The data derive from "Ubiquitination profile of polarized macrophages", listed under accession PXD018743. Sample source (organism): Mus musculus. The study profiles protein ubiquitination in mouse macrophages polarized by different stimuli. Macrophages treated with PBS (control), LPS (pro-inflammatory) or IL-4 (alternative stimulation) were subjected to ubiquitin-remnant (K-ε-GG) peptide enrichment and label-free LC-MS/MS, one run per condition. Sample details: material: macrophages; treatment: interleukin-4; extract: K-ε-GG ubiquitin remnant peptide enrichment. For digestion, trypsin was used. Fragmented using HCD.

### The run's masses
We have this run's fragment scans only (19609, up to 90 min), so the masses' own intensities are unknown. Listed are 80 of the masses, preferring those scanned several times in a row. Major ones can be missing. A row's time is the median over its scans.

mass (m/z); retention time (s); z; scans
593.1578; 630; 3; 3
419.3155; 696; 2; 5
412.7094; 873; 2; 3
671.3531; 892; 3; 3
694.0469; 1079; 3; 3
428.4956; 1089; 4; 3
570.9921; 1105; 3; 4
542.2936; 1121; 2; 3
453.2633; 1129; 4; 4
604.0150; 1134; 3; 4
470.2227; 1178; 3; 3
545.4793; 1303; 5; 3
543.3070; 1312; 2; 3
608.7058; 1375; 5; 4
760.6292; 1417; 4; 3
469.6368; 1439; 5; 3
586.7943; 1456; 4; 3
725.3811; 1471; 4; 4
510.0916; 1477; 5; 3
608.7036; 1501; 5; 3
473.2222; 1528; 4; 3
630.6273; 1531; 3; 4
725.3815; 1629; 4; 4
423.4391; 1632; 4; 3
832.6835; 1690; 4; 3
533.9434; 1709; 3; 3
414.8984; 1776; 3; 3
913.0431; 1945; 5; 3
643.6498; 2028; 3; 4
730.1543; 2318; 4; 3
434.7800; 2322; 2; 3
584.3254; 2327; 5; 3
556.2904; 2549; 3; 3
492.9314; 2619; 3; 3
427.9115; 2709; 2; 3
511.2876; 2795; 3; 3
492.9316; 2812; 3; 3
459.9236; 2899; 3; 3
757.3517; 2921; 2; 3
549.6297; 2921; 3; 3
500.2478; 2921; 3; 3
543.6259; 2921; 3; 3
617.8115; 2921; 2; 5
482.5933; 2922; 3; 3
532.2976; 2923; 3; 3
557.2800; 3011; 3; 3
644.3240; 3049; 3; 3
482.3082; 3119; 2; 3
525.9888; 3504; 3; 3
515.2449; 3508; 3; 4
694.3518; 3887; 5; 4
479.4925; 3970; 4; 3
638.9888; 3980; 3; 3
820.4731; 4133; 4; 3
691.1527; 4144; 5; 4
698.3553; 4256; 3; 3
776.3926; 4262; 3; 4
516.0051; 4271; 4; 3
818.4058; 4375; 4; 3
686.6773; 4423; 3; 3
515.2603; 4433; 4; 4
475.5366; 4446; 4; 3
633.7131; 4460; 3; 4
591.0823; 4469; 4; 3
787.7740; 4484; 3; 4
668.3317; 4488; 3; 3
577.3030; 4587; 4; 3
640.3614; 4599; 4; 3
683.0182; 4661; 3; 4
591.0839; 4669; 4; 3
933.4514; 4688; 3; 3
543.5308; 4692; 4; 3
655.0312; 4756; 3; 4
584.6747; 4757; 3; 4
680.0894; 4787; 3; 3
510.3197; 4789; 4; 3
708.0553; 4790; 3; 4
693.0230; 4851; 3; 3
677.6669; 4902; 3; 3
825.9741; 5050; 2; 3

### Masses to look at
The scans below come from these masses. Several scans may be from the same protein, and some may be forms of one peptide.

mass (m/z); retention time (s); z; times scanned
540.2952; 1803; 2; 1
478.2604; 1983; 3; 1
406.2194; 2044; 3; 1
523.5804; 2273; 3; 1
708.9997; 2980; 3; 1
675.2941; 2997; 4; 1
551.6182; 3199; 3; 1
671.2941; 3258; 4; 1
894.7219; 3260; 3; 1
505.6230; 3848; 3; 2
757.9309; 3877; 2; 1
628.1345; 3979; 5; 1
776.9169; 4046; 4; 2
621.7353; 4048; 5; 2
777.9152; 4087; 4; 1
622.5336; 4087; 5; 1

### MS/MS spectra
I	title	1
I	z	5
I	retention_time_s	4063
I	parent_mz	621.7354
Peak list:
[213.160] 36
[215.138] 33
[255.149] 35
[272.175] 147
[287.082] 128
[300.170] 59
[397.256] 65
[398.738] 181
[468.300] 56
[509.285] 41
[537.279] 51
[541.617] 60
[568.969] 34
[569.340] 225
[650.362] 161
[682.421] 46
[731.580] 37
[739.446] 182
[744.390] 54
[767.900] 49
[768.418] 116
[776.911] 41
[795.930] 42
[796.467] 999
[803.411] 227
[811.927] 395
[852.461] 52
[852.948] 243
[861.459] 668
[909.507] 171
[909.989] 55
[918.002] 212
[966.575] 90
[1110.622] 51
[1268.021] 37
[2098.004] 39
Labelled peaks:
m/z 397.256: y3
m/z 569.340: y5
m/z 682.421: y6
m/z 739.446: y7
m/z 796.467: y8
m/z 398.738: y8(2+)
m/z 966.575: y10
m/z 1110.622: y12
m/z 300.170: b2
m/z 811.927: b13(2+)
m/z 541.617: b13(3+)
m/z 861.459: b14(2+)
m/z 918.002: b15(2+)
m/z 768.418: y16-H2O(2+)
m/z 767.900: b12-NH3(2+)
m/z 803.411: b13-NH3(2+)
m/z 852.461: b14-H2O(2+)
m/z 852.948: b14-NH3(2+)
m/z 272.175: a2
m/z 213.160: internal-VI
m/z 215.138: internal-LT
Suggested sequence: WLLQHTEYRPQVAVIC[Carbamidomethyl]GSGLGGLTAHLK, probability 90%

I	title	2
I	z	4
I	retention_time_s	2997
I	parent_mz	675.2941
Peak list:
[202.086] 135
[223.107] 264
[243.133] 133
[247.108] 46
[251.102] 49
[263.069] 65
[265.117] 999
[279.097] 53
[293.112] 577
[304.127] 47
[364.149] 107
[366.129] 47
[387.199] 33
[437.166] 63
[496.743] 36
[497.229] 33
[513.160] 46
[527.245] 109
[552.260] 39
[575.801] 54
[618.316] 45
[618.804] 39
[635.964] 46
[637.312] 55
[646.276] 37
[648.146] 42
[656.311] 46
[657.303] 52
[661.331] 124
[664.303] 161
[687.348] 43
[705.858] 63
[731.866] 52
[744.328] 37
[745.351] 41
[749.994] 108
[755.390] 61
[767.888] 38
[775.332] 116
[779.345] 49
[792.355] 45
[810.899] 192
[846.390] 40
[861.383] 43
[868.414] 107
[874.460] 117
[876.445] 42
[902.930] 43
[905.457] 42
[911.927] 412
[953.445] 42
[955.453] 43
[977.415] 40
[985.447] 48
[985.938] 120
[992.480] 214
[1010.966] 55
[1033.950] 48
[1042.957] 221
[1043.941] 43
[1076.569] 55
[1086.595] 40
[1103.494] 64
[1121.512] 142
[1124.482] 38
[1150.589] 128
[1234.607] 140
Labelled peaks:
m/z 527.245: y4
m/z 664.303: y5
m/z 792.355: y6
m/z 905.457: y7
m/z 992.480: y8
m/z 496.743: y8(2+)
m/z 1121.512: y9
m/z 1234.607: y10
m/z 810.899: y13(2+)
m/z 868.414: y14(2+)
m/z 911.927: y15(2+)
m/z 985.447: y16(2+)
m/z 657.303: y16(3+)
m/z 1042.957: y17(2+)
m/z 1124.482: y18(2+)
m/z 749.994: y18(3+)
m/z 293.112: b2
m/z 364.149: b3
m/z 243.133: y2-H2O
m/z 775.332: y6-NH3
m/z 1103.494: y9-H2O
m/z 552.260: y9-H2O(2+)
m/z 902.930: y15-H2O(2+)
m/z 953.445: y16-CH4SO(2+)
m/z 1010.966: y17-CH4SO(2+)
m/z 1033.950: y17-H2O(2+)
m/z 265.117: a2
m/z 223.107: internal-SY-CO
m/z 251.102: internal-SY
m/z 263.069: internal-DM[Oxidation]
m/z 279.097: internal-YD
m/z 366.129: internal-SYD
m/z 387.199: internal-SGK[GG]
m/z 437.166: internal-ASYD
m/z 513.160: internal-SYDM[Oxidation]
Suggested sequence: YEASYDM[Oxidation]SDSGK[GG]LESLQHHEEL, probability 99%

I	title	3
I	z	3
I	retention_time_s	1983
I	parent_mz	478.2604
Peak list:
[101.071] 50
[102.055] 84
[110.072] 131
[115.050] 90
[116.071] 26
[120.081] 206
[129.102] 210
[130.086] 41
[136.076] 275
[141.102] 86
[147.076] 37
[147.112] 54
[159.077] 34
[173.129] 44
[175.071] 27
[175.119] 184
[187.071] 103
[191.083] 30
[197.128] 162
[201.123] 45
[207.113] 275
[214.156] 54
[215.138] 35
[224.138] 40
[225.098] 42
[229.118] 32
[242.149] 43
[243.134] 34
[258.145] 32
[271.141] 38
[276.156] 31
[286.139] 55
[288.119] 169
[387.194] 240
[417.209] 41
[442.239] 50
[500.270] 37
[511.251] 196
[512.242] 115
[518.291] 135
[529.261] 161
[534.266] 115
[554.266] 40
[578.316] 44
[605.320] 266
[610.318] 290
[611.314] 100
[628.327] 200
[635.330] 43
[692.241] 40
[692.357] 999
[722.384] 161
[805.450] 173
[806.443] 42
Labelled peaks:
m/z 147.112: y1
m/z 276.156: y2
m/z 518.291: y3
m/z 605.320: y4
m/z 692.357: y5
m/z 805.450: y6
m/z 242.149: b2
m/z 529.261: b5
m/z 628.327: b6
m/z 129.102: y1-H2O
m/z 130.086: y1-NH3
m/z 258.145: y2-H2O
m/z 224.138: b2-H2O
m/z 511.251: b5-H2O
m/z 610.318: b6-H2O
m/z 101.071: a1
m/z 214.156: a2
m/z 147.076: internal-SS-CO
m/z 159.077: internal-TG
m/z 173.129: internal-IS-CO
m/z 175.071: internal-SS
m/z 187.071: internal-GE
m/z 197.128: internal-LT-H2O
m/z 201.123: internal-IS
m/z 215.138: internal-LT
m/z 229.118: internal-EV
m/z 286.139: internal-GEV
m/z 288.119: internal-TGE
m/z 417.209: internal-SSK[GG]
m/z 102.055: immonium E
Suggested sequence: QLTGEVISSK[GG]EK, probability 99%

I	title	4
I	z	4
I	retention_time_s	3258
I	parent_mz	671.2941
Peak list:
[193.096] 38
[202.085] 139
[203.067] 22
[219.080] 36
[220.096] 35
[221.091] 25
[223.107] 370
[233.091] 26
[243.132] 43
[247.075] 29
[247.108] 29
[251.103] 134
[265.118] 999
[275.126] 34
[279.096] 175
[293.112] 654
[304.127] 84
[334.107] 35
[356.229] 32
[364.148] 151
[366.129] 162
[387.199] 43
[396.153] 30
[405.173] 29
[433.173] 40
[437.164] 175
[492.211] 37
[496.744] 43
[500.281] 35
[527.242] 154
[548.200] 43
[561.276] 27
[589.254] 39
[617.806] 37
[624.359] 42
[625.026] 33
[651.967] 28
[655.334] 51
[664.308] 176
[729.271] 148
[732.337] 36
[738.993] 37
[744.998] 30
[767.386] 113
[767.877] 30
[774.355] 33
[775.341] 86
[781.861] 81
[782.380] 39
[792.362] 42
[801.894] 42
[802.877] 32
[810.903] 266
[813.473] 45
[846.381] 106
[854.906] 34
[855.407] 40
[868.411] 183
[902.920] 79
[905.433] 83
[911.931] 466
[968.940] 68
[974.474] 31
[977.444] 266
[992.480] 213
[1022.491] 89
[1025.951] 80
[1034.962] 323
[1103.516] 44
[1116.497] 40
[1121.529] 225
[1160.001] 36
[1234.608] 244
Compared with scan 2, this peptide measures about 16.00 Da lighter. The peaks in common include scan 2's y6, y8, y8(2+), y9, y10, y13(2+), y14(2+) and y15(2+). Shifted by that mass, divided by the ion's charge: that scan's y16(2+) to 977.444, y16(3+) to 651.967, y17(2+) to 1034.962, y18(2+) to 1116.497.
Labelled peaks:
m/z 527.242: y4
m/z 664.308: y5
m/z 792.362: y6
m/z 905.433: y7
m/z 992.480: y8
m/z 496.744: y8(2+)
m/z 1121.529: y9
m/z 1234.608: y10
m/z 617.806: y10(2+)
m/z 767.386: y12(2+)
m/z 810.903: y13(2+)
m/z 868.411: y14(2+)
m/z 911.931: y15(2+)
m/z 977.444: y16(2+)
m/z 651.967: y16(3+)
m/z 1034.962: y17(2+)
m/z 1116.497: y18(2+)
m/z 1160.001: y19(2+)
m/z 293.112: b2
m/z 364.148: b3
m/z 729.271: b6
m/z 243.132: y2-H2O
m/z 774.355: y6-H2O
m/z 775.341: y6-NH3
m/z 974.474: y8-H2O
m/z 1103.516: y9-H2O
m/z 801.894: y13-H2O(2+)
m/z 902.920: y15-H2O(2+)
m/z 968.940: y16-NH3(2+)
m/z 1025.951: y17-H2O(2+)
m/z 433.173: b4-H2O
m/z 265.118: a2
m/z 203.067: internal-SD
m/z 219.080: internal-MS
m/z 223.107: internal-SY-CO
m/z 233.091: internal-SY-H2O
m/z 247.075: internal-DM
m/z 251.103: internal-SY
m/z 275.126: internal-HH
m/z 279.096: internal-YD
m/z 334.107: internal-DMS
m/z 356.229: internal-K[GG]L
m/z 366.129: internal-SYD
m/z 387.199: internal-SGK[GG]
m/z 396.153: internal-HEE
m/z 437.164: internal-ASYD
m/z 500.281: internal-SGK[GG]L
Suggested sequence: YEASYDMSDSGK[GG]LESLQHHEEL, probability 99%

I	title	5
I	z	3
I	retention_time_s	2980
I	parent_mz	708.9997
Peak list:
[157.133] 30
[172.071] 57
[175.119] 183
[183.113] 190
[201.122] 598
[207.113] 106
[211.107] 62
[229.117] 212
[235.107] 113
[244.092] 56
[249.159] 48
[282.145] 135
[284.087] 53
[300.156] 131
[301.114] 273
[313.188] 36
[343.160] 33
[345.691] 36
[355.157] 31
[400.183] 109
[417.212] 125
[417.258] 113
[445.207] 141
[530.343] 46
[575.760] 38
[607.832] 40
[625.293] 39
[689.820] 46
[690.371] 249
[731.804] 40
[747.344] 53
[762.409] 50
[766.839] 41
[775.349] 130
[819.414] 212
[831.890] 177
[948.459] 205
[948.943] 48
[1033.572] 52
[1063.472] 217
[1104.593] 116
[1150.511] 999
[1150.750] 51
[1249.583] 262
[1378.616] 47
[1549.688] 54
Labelled peaks:
m/z 175.119: y1
m/z 417.258: y2
m/z 530.343: y3
m/z 690.371: y4
m/z 345.691: y4(2+)
m/z 819.414: y5
m/z 948.459: y6
m/z 1063.472: y7
m/z 1150.511: y8
m/z 575.760: y8(2+)
m/z 1249.583: y9
m/z 625.293: y9(2+)
m/z 1378.616: y10
m/z 689.820: y10(2+)
m/z 1549.688: y12
m/z 775.349: y12(2+)
m/z 831.890: y13(2+)
m/z 948.943: y15(2+)
m/z 229.117: b2
m/z 300.156: b3
m/z 766.839: y12-NH3(2+)
m/z 211.107: b2-H2O
m/z 282.145: b3-H2O
m/z 445.207: b4-H2O
m/z 201.122: a2
m/z 172.071: internal-GN
m/z 207.113: internal-AY-CO
m/z 235.107: internal-AY
m/z 244.092: internal-NE
m/z 301.114: internal-GNE
m/z 343.160: internal-NEV
m/z 400.183: internal-GNEV
Suggested sequence: EVAYLGNEVSDEEC[Carbamidomethyl]LK[GG]R, probability 99%

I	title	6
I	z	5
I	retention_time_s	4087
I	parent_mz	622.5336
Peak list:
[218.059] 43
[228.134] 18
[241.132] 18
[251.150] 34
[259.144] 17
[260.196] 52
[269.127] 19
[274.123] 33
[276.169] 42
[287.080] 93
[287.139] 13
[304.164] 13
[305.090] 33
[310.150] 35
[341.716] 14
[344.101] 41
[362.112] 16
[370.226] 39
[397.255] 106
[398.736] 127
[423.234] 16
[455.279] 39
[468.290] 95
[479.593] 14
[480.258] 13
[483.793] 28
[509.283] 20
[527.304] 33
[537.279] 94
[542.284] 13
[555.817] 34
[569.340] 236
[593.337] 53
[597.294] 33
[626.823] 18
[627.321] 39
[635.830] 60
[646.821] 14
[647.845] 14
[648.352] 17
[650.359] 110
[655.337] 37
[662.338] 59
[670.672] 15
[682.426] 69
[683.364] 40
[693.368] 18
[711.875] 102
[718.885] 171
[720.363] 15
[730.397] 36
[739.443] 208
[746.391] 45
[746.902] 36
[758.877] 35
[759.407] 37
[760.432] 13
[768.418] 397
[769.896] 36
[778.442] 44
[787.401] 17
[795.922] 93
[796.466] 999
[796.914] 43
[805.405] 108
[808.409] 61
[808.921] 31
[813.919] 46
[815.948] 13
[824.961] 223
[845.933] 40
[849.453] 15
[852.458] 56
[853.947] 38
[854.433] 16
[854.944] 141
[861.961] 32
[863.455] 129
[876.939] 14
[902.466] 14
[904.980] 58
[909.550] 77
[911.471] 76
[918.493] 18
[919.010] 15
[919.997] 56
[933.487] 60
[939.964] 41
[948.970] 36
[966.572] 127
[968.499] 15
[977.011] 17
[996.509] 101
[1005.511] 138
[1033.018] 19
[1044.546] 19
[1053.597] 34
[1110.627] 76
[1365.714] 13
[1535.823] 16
Compared with scan 1, the neutral mass is about 3.99 Da heavier. Recurring here: that scan's y3, y5, y6, y7, y8, y8(2+), y10 and y12. Shifted by that mass, divided by the ion's charge: scan 1's b2 to 304.164, b13(2+) to 813.919, b14(2+) to 863.455, b15(2+) to 919.997.
Labelled peaks:
m/z 260.196: y2
m/z 397.255: y3
m/z 468.290: y4
m/z 569.340: y5
m/z 682.426: y6
m/z 341.716: y6(2+)
m/z 739.443: y7
m/z 370.226: y7(2+)
m/z 796.466: y8
m/z 398.736: y8(2+)
m/z 909.550: y9
m/z 455.279: y9(2+)
m/z 966.572: y10
m/z 483.793: y10(2+)
m/z 1053.597: y11
m/z 527.304: y11(2+)
m/z 1110.627: y12
m/z 555.817: y12(2+)
m/z 635.830: y13(2+)
m/z 304.164: b2
m/z 813.919: b13(2+)
m/z 863.455: b14(2+)
m/z 919.997: b15(2+)
m/z 626.823: y13-H2O(2+)
m/z 627.321: y13-NH3(2+)
m/z 683.364: y14-H2O(2+)
m/z 1535.823: y16-H2O
m/z 768.418: y16-H2O(2+)
m/z 769.896: b12-NH3(2+)
m/z 805.405: b13-NH3(2+)
m/z 854.944: b14-NH3(2+)
m/z 276.169: a2
m/z 218.059: internal-C[Carbamidomethyl]G
m/z 228.134: internal-QV
m/z 251.150: internal-HL
m/z 274.123: internal-IC[Carbamidomethyl]
m/z 287.080: internal-C[Carbamidomethyl]GS-H2O
m/z 305.090: internal-C[Carbamidomethyl]GS
m/z 310.150: internal-TAH
m/z 362.112: internal-C[Carbamidomethyl]GSG
m/z 423.234: internal-LTAH
m/z 480.258: internal-LQHT
Suggested sequence: W[Trp->Kynurenin]LLQHTEYRPQVAVIC[Carbamidomethyl]GSGLGGLTAHLK, probability 85% or anything else, probability 15%

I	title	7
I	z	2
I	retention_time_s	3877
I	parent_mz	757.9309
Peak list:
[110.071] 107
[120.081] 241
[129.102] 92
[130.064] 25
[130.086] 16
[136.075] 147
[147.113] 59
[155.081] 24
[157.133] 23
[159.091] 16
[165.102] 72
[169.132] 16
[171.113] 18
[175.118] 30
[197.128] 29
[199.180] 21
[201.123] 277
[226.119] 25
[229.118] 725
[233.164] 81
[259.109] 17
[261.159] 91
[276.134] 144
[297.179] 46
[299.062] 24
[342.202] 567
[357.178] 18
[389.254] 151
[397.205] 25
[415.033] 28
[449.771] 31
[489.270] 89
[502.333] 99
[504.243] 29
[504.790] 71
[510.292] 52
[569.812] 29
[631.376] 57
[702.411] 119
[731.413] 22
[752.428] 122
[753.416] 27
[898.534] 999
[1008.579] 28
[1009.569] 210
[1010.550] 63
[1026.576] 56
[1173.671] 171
Labelled peaks:
m/z 147.113: y1
m/z 389.254: y2
m/z 502.333: y3
m/z 631.376: y4
m/z 702.411: y5
m/z 898.534: y7
m/z 449.771: y7(2+)
m/z 1173.671: y9
m/z 229.118: b2
m/z 342.202: b3
m/z 489.270: b4
m/z 129.102: y1-H2O
m/z 130.086: y1-NH3
m/z 1008.579: y8-H2O
m/z 1009.569: y8-NH3
m/z 504.790: y8-H2O(2+)
m/z 201.123: a2
m/z 169.132: internal-PV-CO
m/z 171.113: internal-VA
m/z 197.128: internal-PV
m/z 226.119: internal-QP
m/z 233.164: internal-LF-CO
m/z 261.159: internal-LF
m/z 276.134: internal-FQ
m/z 397.205: internal-PVAE
m/z 510.292: internal-PVAEL
m/z 752.428: internal-PVAELK[GG]
m/z 120.081: immonium F
Suggested sequence: DLLFQPVAELK[GG]K, probability 99%

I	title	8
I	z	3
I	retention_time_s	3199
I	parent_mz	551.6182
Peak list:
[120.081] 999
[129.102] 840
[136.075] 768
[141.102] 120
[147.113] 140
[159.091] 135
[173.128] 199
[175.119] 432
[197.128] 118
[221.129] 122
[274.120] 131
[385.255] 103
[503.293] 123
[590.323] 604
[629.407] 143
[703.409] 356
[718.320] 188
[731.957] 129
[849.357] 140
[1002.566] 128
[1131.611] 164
Labelled peaks:
m/z 175.119: y1
m/z 503.293: y4
m/z 590.323: y5
m/z 703.409: y6
m/z 1002.566: y8
m/z 1131.611: y9
m/z 274.120: b2
m/z 120.081: immonium F
Suggested sequence: IC[Carbamidomethyl]TFEGK[GG]LSSLQR, probability 99%

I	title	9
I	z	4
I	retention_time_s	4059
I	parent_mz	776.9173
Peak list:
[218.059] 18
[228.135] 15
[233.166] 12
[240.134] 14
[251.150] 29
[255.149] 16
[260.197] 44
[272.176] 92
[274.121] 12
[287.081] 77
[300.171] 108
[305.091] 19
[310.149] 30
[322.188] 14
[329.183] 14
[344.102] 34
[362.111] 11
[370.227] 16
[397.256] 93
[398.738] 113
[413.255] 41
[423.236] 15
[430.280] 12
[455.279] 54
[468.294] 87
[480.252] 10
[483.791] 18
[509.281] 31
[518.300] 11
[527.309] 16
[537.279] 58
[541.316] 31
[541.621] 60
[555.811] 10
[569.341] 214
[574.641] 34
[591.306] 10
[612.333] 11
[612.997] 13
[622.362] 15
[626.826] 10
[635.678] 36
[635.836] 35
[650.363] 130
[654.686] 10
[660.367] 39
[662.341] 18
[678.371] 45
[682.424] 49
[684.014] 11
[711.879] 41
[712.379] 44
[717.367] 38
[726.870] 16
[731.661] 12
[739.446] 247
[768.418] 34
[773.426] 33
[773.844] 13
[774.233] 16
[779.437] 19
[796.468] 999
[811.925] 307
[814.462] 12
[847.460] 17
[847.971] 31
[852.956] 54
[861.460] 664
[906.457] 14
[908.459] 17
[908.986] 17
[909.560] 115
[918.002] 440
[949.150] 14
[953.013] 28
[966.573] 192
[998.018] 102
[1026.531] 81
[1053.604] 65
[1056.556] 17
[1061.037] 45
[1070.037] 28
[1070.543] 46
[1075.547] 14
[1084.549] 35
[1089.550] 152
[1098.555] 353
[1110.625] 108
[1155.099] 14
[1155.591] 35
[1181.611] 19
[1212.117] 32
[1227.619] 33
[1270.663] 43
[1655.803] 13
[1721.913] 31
Same neutral mass as scan 1, in a different charge state and at about the same time. The peaks in common include that scan's y3, y5, y6, y7, y8, y8(2+), y10 and y12.
Labelled peaks:
m/z 260.197: y2
m/z 397.256: y3
m/z 468.294: y4
m/z 569.341: y5
m/z 682.424: y6
m/z 739.446: y7
m/z 370.227: y7(2+)
m/z 796.468: y8
m/z 398.738: y8(2+)
m/z 909.560: y9
m/z 455.279: y9(2+)
m/z 966.573: y10
m/z 483.791: y10(2+)
m/z 1053.604: y11
m/z 527.309: y11(2+)
m/z 1110.625: y12
m/z 555.811: y12(2+)
m/z 1270.663: y13
m/z 635.836: y13(2+)
m/z 300.171: b2
m/z 413.255: b3
m/z 541.316: b4
m/z 678.371: b5
m/z 908.459: b7
m/z 1227.619: b9
m/z 726.870: b11(2+)
m/z 811.925: b13(2+)
m/z 541.621: b13(3+)
m/z 1721.913: b14
m/z 861.460: b14(2+)
m/z 574.641: b14(3+)
m/z 918.002: b15(2+)
m/z 612.333: b15(3+)
m/z 998.018: b16(2+)
m/z 1026.531: b17(2+)
m/z 1070.037: b18(2+)
m/z 1098.555: b19(2+)
m/z 1155.099: b20(2+)
m/z 1212.117: b22(2+)
m/z 949.150: b26(3+)
m/z 779.437: y8-NH3
m/z 518.300: y11-H2O(2+)
m/z 626.826: y13-H2O(2+)
m/z 768.418: y16-H2O(2+)
m/z 660.367: b5-H2O
m/z 852.956: b14-NH3(2+)
m/z 908.986: b15-H2O(2+)
m/z 1061.037: b18-H2O(2+)
m/z 1089.550: b19-H2O(2+)
m/z 272.176: a2
m/z 218.059: internal-C[Carbamidomethyl]G
m/z 228.135: internal-QV
m/z 251.150: internal-HL
m/z 274.121: internal-IC[Carbamidomethyl]
m/z 287.081: internal-C[Carbamidomethyl]GS-H2O
m/z 305.091: internal-C[Carbamidomethyl]GS
m/z 310.149: internal-TAH
m/z 322.188: internal-AHL
m/z 329.183: internal-GGLT
m/z 362.111: internal-C[Carbamidomethyl]GSG
m/z 423.236: internal-LTAH
m/z 1070.543: b18(2+) 13C
m/z 1155.591: b20(2+) 13C
Suggested sequence: WLLQHTEYRPQVAVIC[Carbamidomethyl]GSGLGGLTAHLK, probability 99%

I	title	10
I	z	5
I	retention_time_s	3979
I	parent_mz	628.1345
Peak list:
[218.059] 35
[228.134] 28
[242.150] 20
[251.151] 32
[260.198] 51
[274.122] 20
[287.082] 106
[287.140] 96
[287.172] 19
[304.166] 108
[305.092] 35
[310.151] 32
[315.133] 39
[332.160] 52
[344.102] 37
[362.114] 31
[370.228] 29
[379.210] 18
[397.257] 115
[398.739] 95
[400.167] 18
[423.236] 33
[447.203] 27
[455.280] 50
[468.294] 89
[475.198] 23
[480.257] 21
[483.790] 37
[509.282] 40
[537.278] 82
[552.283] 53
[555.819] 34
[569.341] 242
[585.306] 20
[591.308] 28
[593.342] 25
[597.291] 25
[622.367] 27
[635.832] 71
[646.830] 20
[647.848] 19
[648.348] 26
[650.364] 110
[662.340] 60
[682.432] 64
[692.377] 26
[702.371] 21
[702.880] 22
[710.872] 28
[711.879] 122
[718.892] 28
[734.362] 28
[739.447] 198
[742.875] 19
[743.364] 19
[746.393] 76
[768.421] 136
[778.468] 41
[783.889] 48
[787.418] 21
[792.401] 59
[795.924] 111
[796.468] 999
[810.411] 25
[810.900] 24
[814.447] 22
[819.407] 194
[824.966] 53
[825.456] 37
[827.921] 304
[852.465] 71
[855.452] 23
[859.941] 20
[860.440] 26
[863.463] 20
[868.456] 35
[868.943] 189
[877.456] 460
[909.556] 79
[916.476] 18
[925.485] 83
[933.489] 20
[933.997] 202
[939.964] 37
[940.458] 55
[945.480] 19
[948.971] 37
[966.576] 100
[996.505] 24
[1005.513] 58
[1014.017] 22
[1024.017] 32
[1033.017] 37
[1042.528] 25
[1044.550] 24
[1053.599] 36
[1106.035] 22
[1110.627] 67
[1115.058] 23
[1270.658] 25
Relative to scan 1, this peptide measures about 32.00 Da heavier. Recurring here: that scan's y3, y5, y6, y7, y8, y8(2+), y10 and y12. Shifted by that mass, divided by the ion's charge: that scan's b2 to 332.160, b13(2+) to 827.921, b13(3+) to 552.283, b14(2+) to 877.456, b15(2+) to 933.997.
Labelled peaks:
m/z 260.198: y2
m/z 397.257: y3
m/z 468.294: y4
m/z 569.341: y5
m/z 682.432: y6
m/z 739.447: y7
m/z 370.228: y7(2+)
m/z 796.468: y8
m/z 398.739: y8(2+)
m/z 909.556: y9
m/z 455.280: y9(2+)
m/z 966.576: y10
m/z 483.790: y10(2+)
m/z 1053.599: y11
m/z 1110.627: y12
m/z 555.819: y12(2+)
m/z 1270.658: y13
m/z 635.832: y13(2+)
m/z 692.377: y14(2+)
m/z 855.452: y24(3+)
m/z 332.160: b2
m/z 940.458: b7
m/z 742.875: b11(2+)
m/z 792.401: b12(2+)
m/z 827.921: b13(2+)
m/z 552.283: b13(3+)
m/z 877.456: b14(2+)
m/z 585.306: b14(3+)
m/z 933.997: b15(2+)
m/z 1014.017: b16(2+)
m/z 1042.528: b17(2+)
m/z 743.364: b19(3+)
m/z 768.421: y16-H2O(2+)
m/z 734.362: b11-NH3(2+)
m/z 783.889: b12-NH3(2+)
m/z 819.407: b13-NH3(2+)
m/z 868.456: b14-H2O(2+)
m/z 868.943: b14-NH3(2+)
m/z 925.485: b15-NH3(2+)
m/z 1106.035: b19-NH3(2+)
m/z 304.166: a2
m/z 218.059: internal-C[Carbamidomethyl]G
m/z 228.134: internal-QV
m/z 242.150: internal-LQ
m/z 251.151: internal-HL
m/z 274.122: internal-IC[Carbamidomethyl]
m/z 287.082: internal-C[Carbamidomethyl]GS-H2O
m/z 305.092: internal-C[Carbamidomethyl]GS
m/z 310.151: internal-TAH
m/z 362.114: internal-C[Carbamidomethyl]GSG
m/z 379.210: internal-LQH
m/z 423.236: internal-LTAH
m/z 480.257: internal-LQHT
Suggested sequence: W[Dioxidation]LLQHTEYRPQVAVIC[Carbamidomethyl]GSGLGGLTAHLK, probability 85% or anything else, probability 15%

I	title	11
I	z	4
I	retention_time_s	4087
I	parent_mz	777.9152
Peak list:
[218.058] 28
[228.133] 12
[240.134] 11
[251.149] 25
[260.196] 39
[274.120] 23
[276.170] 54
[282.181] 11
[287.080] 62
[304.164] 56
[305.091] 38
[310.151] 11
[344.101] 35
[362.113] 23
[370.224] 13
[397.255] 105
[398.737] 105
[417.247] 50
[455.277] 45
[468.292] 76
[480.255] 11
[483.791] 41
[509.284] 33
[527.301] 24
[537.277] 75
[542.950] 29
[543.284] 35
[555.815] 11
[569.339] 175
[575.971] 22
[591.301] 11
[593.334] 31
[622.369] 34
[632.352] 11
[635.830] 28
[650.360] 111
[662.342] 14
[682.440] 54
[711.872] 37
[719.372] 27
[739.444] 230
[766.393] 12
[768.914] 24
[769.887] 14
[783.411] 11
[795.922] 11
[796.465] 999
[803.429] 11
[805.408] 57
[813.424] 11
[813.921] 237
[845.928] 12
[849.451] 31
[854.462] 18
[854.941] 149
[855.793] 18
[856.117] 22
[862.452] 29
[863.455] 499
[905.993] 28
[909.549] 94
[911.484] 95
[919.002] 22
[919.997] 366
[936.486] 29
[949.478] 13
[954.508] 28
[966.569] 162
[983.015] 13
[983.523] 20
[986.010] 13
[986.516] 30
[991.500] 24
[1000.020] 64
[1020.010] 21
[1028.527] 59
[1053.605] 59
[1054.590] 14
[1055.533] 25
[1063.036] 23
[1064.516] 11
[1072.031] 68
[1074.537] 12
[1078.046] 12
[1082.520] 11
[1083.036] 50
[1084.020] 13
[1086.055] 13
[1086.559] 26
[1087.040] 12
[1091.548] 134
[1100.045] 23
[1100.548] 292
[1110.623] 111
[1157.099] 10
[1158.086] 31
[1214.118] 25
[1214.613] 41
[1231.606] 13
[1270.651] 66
Same neutral mass as scan 6, at another charge and at about the same time. Recurring here: scan 6's y9(2+), y10, y10(2+), y11, y11(2+), y12, y12(2+) and y13(2+).
Labelled peaks:
m/z 260.196: y2
m/z 397.255: y3
m/z 468.292: y4
m/z 569.339: y5
m/z 739.444: y7
m/z 370.224: y7(2+)
m/z 796.465: y8
m/z 398.737: y8(2+)
m/z 909.549: y9
m/z 455.277: y9(2+)
m/z 966.569: y10
m/z 483.791: y10(2+)
m/z 1053.605: y11
m/z 527.301: y11(2+)
m/z 1110.623: y12
m/z 555.815: y12(2+)
m/z 1270.651: y13
m/z 635.830: y13(2+)
m/z 304.164: b2
m/z 417.247: b3
m/z 783.411: b6
m/z 813.921: b13(2+)
m/z 542.950: b13(3+)
m/z 863.455: b14(2+)
m/z 575.971: b14(3+)
m/z 919.997: b15(2+)
m/z 1000.020: b16(2+)
m/z 1028.527: b17(2+)
m/z 1072.031: b18(2+)
m/z 1100.548: b19(2+)
m/z 1157.099: b20(2+)
m/z 1214.118: b22(2+)
m/z 768.914: y16-NH3(2+)
m/z 766.393: b6-NH3
m/z 769.887: b12-NH3(2+)
m/z 805.408: b13-NH3(2+)
m/z 854.941: b14-NH3(2+)
m/z 911.484: b15-NH3(2+)
m/z 991.500: b16-NH3(2+)
m/z 1020.010: b17-NH3(2+)
m/z 1063.036: b18-H2O(2+)
m/z 1091.548: b19-H2O(2+)
m/z 276.170: a2
m/z 218.058: internal-C[Carbamidomethyl]G
m/z 228.133: internal-QV
m/z 251.149: internal-HL
m/z 274.120: internal-IC[Carbamidomethyl]
m/z 287.080: internal-C[Carbamidomethyl]GS-H2O
m/z 305.091: internal-C[Carbamidomethyl]GS
m/z 310.151: internal-TAH
m/z 362.113: internal-C[Carbamidomethyl]GSG
m/z 480.255: internal-LQHT
m/z 543.284: b13(3+) 13C
m/z 1214.613: b22(2+) 13C
Suggested sequence: W[Trp->Kynurenin]LLQHTEYRPQVAVIC[Carbamidomethyl]GSGLGGLTAHLK, probability 85% or anything else, probability 15%

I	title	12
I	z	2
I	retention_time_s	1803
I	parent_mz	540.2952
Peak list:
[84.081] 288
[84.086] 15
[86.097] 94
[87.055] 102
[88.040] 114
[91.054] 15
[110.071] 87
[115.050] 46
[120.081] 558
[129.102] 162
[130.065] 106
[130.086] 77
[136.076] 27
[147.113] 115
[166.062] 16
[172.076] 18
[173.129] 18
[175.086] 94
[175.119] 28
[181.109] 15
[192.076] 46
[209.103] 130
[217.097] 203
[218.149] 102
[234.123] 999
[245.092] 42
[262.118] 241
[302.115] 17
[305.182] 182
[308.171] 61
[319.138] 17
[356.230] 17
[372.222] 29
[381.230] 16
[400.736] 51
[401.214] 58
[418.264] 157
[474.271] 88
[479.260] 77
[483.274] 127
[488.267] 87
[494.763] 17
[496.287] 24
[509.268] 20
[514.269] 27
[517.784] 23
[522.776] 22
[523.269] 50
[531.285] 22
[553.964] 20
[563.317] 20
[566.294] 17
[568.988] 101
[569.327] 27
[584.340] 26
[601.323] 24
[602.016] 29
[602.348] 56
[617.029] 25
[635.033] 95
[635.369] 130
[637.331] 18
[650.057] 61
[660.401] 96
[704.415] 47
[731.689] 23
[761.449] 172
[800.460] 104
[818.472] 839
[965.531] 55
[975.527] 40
Labelled peaks:
m/z 147.113: y1
m/z 218.149: y2
m/z 305.182: y3
m/z 418.264: y4
m/z 660.401: y5
m/z 761.449: y6
m/z 381.230: y6(2+)
m/z 818.472: y7
m/z 965.531: y8
m/z 483.274: y8(2+)
m/z 262.118: b2
m/z 319.138: b3
m/z 129.102: y1-H2O
m/z 130.086: y1-NH3
m/z 372.222: y6-H2O(2+)
m/z 800.460: y7-H2O
m/z 400.736: y7-H2O(2+)
m/z 474.271: y8-H2O(2+)
m/z 245.092: b2-NH3
m/z 302.115: b3-NH3
m/z 87.055: a1
m/z 234.123: a2
m/z 531.285: parent-H2O(2+)
m/z 356.230: internal-K[GG]I
m/z 401.214: internal-GTK[GG]
m/z 84.081: immonium K-NH3
m/z 86.097: immonium L/I
m/z 120.081: immonium F
Suggested sequence: NFGTK[GG]ISAK, probability 99%

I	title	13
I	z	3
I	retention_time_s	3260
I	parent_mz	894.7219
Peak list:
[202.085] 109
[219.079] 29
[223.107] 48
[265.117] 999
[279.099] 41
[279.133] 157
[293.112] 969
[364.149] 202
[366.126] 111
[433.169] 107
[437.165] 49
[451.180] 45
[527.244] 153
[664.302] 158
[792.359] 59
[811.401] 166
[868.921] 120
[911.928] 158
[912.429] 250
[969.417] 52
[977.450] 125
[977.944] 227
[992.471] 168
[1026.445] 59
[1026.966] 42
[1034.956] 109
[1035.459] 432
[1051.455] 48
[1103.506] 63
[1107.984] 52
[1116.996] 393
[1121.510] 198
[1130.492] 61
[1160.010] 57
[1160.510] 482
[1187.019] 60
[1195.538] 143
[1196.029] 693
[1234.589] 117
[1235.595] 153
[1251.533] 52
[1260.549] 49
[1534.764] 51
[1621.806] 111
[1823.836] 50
The same neutral mass as scan 4, in a different charge state and at about the same time. Recurring here: scan 4's y6, y8, y9, y10, y15(2+), y16(2+), y17(2+) and y19(2+).
Labelled peaks:
m/z 527.244: y4
m/z 664.302: y5
m/z 792.359: y6
m/z 992.471: y8
m/z 1121.510: y9
m/z 1234.589: y10
m/z 911.928: y15(2+)
m/z 977.450: y16(2+)
m/z 1034.956: y17(2+)
m/z 1160.010: y19(2+)
m/z 1195.538: y20(2+)
m/z 293.112: b2
m/z 364.149: b3
m/z 451.180: b4
m/z 1103.506: y9-H2O
m/z 1026.445: y17-NH3(2+)
m/z 1107.984: y18-NH3(2+)
m/z 1187.019: y20-NH3(2+)
m/z 1251.533: y21-NH3(2+)
m/z 433.169: b4-H2O
m/z 265.117: a2
m/z 219.079: internal-MS
m/z 279.099: internal-YD
m/z 366.126: internal-SYD
m/z 437.165: internal-ASYD
m/z 912.429: y15(2+) 13C
m/z 977.944: y16(2+) 13C
m/z 1235.595: y10 13C
Suggested sequence: YEASYDMSDSGK[GG]LESLQHHEEL, probability 99%

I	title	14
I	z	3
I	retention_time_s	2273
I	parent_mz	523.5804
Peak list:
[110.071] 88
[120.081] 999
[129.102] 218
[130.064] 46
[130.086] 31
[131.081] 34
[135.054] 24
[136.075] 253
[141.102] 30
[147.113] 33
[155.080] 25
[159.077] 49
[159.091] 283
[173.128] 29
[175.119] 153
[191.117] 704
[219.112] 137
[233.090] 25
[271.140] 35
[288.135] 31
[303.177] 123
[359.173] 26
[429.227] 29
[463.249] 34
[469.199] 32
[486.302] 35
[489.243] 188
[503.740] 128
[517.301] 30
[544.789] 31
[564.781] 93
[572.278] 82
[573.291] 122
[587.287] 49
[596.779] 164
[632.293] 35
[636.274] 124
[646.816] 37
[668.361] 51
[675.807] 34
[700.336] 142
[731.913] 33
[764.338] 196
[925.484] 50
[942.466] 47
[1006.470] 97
Labelled peaks:
m/z 175.119: y1
m/z 303.177: y2
m/z 489.243: y4
m/z 636.274: y5
m/z 764.338: y6
m/z 1006.470: y7
m/z 503.740: y7(2+)
m/z 596.779: y8(2+)
m/z 632.293: y9(2+)
m/z 675.807: y10(2+)
m/z 219.112: b2
m/z 572.278: y5-CH4SO
m/z 700.336: y6-CH4SO
m/z 942.466: y7-CH4SO
m/z 564.781: y8-CH4SO(2+)
m/z 288.135: b3-H2O
m/z 359.173: b4-H2O
m/z 191.117: a2
m/z 131.081: internal-SA-CO
m/z 159.077: internal-SA
m/z 120.081: immonium F
m/z 159.091: immonium W
Suggested sequence: AFSAWK[GG]QM[Oxidation]GEQR, probability 99%

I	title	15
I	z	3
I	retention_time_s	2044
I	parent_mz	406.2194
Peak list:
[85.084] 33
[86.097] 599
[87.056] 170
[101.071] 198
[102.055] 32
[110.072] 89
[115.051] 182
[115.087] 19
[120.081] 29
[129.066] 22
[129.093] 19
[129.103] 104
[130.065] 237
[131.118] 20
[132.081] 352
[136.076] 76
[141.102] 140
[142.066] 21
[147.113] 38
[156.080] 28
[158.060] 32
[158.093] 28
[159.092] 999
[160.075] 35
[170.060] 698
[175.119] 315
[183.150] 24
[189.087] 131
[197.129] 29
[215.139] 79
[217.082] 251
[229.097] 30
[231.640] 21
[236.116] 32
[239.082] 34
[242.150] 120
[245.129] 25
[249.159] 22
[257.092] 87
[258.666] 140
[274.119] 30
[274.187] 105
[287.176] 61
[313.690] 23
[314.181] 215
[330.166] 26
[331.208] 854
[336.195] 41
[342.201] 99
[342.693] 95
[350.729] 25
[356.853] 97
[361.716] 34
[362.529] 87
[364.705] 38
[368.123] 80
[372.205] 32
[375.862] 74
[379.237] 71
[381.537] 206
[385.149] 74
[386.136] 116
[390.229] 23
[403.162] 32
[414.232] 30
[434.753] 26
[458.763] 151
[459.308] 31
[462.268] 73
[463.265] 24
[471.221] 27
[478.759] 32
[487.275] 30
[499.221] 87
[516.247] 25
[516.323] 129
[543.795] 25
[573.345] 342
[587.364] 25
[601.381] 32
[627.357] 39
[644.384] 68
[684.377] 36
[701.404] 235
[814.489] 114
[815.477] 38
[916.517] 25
Labelled peaks:
m/z 175.119: y1
m/z 274.187: y2
m/z 331.208: y3
m/z 573.345: y4
m/z 287.176: y4(2+)
m/z 701.404: y5
m/z 814.489: y6
m/z 274.119: b2
m/z 403.162: b3
m/z 516.247: b4
m/z 158.093: y1-NH3
m/z 314.181: y3-NH3
m/z 684.377: y5-NH3
m/z 342.693: y5-NH3(2+)
m/z 463.265: y7-H2O(2+)
m/z 385.149: b3-H2O
m/z 189.087: internal-SE-CO
m/z 217.082: internal-SE
m/z 242.150: internal-IQ
m/z 330.166: internal-SEI
m/z 86.097: immonium L/I
m/z 101.071: immonium Q
m/z 102.055: immonium E
m/z 159.092: immonium W
Suggested sequence: WSEIQK[GG]GVR, probability 99%

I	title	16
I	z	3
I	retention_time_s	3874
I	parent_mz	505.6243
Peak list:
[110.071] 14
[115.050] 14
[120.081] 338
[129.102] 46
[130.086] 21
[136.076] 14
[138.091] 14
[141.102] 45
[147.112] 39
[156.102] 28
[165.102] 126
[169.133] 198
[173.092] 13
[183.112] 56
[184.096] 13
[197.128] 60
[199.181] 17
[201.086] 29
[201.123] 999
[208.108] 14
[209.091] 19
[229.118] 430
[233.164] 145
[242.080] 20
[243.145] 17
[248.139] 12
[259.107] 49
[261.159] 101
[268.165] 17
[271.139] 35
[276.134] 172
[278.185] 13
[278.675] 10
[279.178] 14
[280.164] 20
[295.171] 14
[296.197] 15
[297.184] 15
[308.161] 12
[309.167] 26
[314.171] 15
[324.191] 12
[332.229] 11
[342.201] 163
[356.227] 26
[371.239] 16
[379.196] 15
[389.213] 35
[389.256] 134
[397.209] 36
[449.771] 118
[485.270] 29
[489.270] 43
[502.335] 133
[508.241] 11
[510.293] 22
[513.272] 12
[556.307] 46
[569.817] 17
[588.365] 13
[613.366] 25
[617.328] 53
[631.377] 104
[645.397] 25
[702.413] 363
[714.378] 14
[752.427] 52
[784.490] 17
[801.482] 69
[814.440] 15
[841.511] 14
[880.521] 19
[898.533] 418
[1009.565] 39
The same neutral mass as scan 7, at another charge and at about the same time. Recurring here: scan 7's b3, b4, y1, y3, y4, y5, y7 and y7(2+).
Labelled peaks:
m/z 147.112: y1
m/z 502.335: y3
m/z 631.377: y4
m/z 702.413: y5
m/z 801.482: y6
m/z 898.533: y7
m/z 449.771: y7(2+)
m/z 229.118: b2
m/z 342.201: b3
m/z 489.270: b4
m/z 617.328: b5
m/z 714.378: b6
m/z 129.102: y1-H2O
m/z 130.086: y1-NH3
m/z 371.239: y2-H2O
m/z 613.366: y4-H2O
m/z 880.521: y7-H2O
m/z 1009.565: y8-NH3
m/z 324.191: b3-H2O
m/z 201.123: a2
m/z 169.133: internal-PV-CO
m/z 173.092: internal-AE-CO
m/z 197.128: internal-PV
m/z 201.086: internal-AE
m/z 233.164: internal-LF-CO
m/z 248.139: internal-FQ-CO
m/z 261.159: internal-LF
m/z 268.165: internal-PVA
m/z 276.134: internal-FQ
m/z 314.171: internal-AEL
m/z 356.227: internal-LK[GG]
m/z 397.209: internal-PVAE
m/z 485.270: internal-ELK[GG]
m/z 510.293: internal-PVAEL
m/z 556.307: internal-AELK[GG]
m/z 752.427: internal-PVAELK[GG]
m/z 120.081: immonium F
Suggested sequence: DLLFQPVAELK[GG]K, probability 99%

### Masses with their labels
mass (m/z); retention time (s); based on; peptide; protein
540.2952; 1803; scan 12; NFGTK[GG]ISAK; Pfkp
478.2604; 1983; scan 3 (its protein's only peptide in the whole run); QLTGEVISSK[GG]EK; Nbeal2 (rests on one peptide)
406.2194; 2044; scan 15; WSEIQK[GG]GVR; Cmas
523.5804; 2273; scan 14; AFSAWK[GG]QM[Oxidation]GEQR; a variant or close relative of Pnp
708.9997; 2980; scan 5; EVAYLGNEVSDEEC[Carbamidomethyl]LK[GG]R; Cmas
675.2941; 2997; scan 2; YEASYDM[Oxidation]SDSGK[GG]LESLQHHEEL; Pfkp
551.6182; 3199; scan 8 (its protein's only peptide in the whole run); IC[Carbamidomethyl]TFEGK[GG]LSSLQR; Epm2aip1 (rests on one peptide)
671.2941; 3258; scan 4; YEASYDMSDSGK[GG]LESLQHHEEL; Pfkp
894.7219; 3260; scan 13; YEASYDMSDSGK[GG]LESLQHHEEL; Pfkp
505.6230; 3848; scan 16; DLLFQPVAELK[GG]K; Pfkp
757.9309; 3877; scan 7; DLLFQPVAELK[GG]K; Pfkp
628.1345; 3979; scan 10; W[Dioxidation]LLQHTEYRPQVAVIC[Carbamidomethyl]GSGLGGLTAHLK; Pnp
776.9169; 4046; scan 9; WLLQHTEYRPQVAVIC[Carbamidomethyl]GSGLGGLTAHLK; Pnp
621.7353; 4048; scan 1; WLLQHTEYRPQVAVIC[Carbamidomethyl]GSGLGGLTAHLK; Pnp
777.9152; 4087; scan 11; W[Trp->Kynurenin]LLQHTEYRPQVAVIC[Carbamidomethyl]GSGLGGLTAHLK; Pnp
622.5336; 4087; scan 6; W[Trp->Kynurenin]LLQHTEYRPQVAVIC[Carbamidomethyl]GSGLGGLTAHLK; Pnp

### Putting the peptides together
- Scans 1, 6, 9, 10, 11 and 14: 2 peptides of Purine nucleoside phosphorylase (Pnp, P23492) or of its close relatives.
- Scans 2, 4, 7, 12, 13 and 16: 3 peptides of ATP-dependent 6-phosphofructokinase, platelet type (Pfkp, Q9WUA3). These scans cover residues 683-691, 725-736 and 763-784 of its 784 residues.
- Scans 5 and 15: 2 peptides of N-acylneuraminate cytidylyltransferase (Cmas, Q99KK2). These scans cover residues 178-186 and 365-381 of its 432 residues.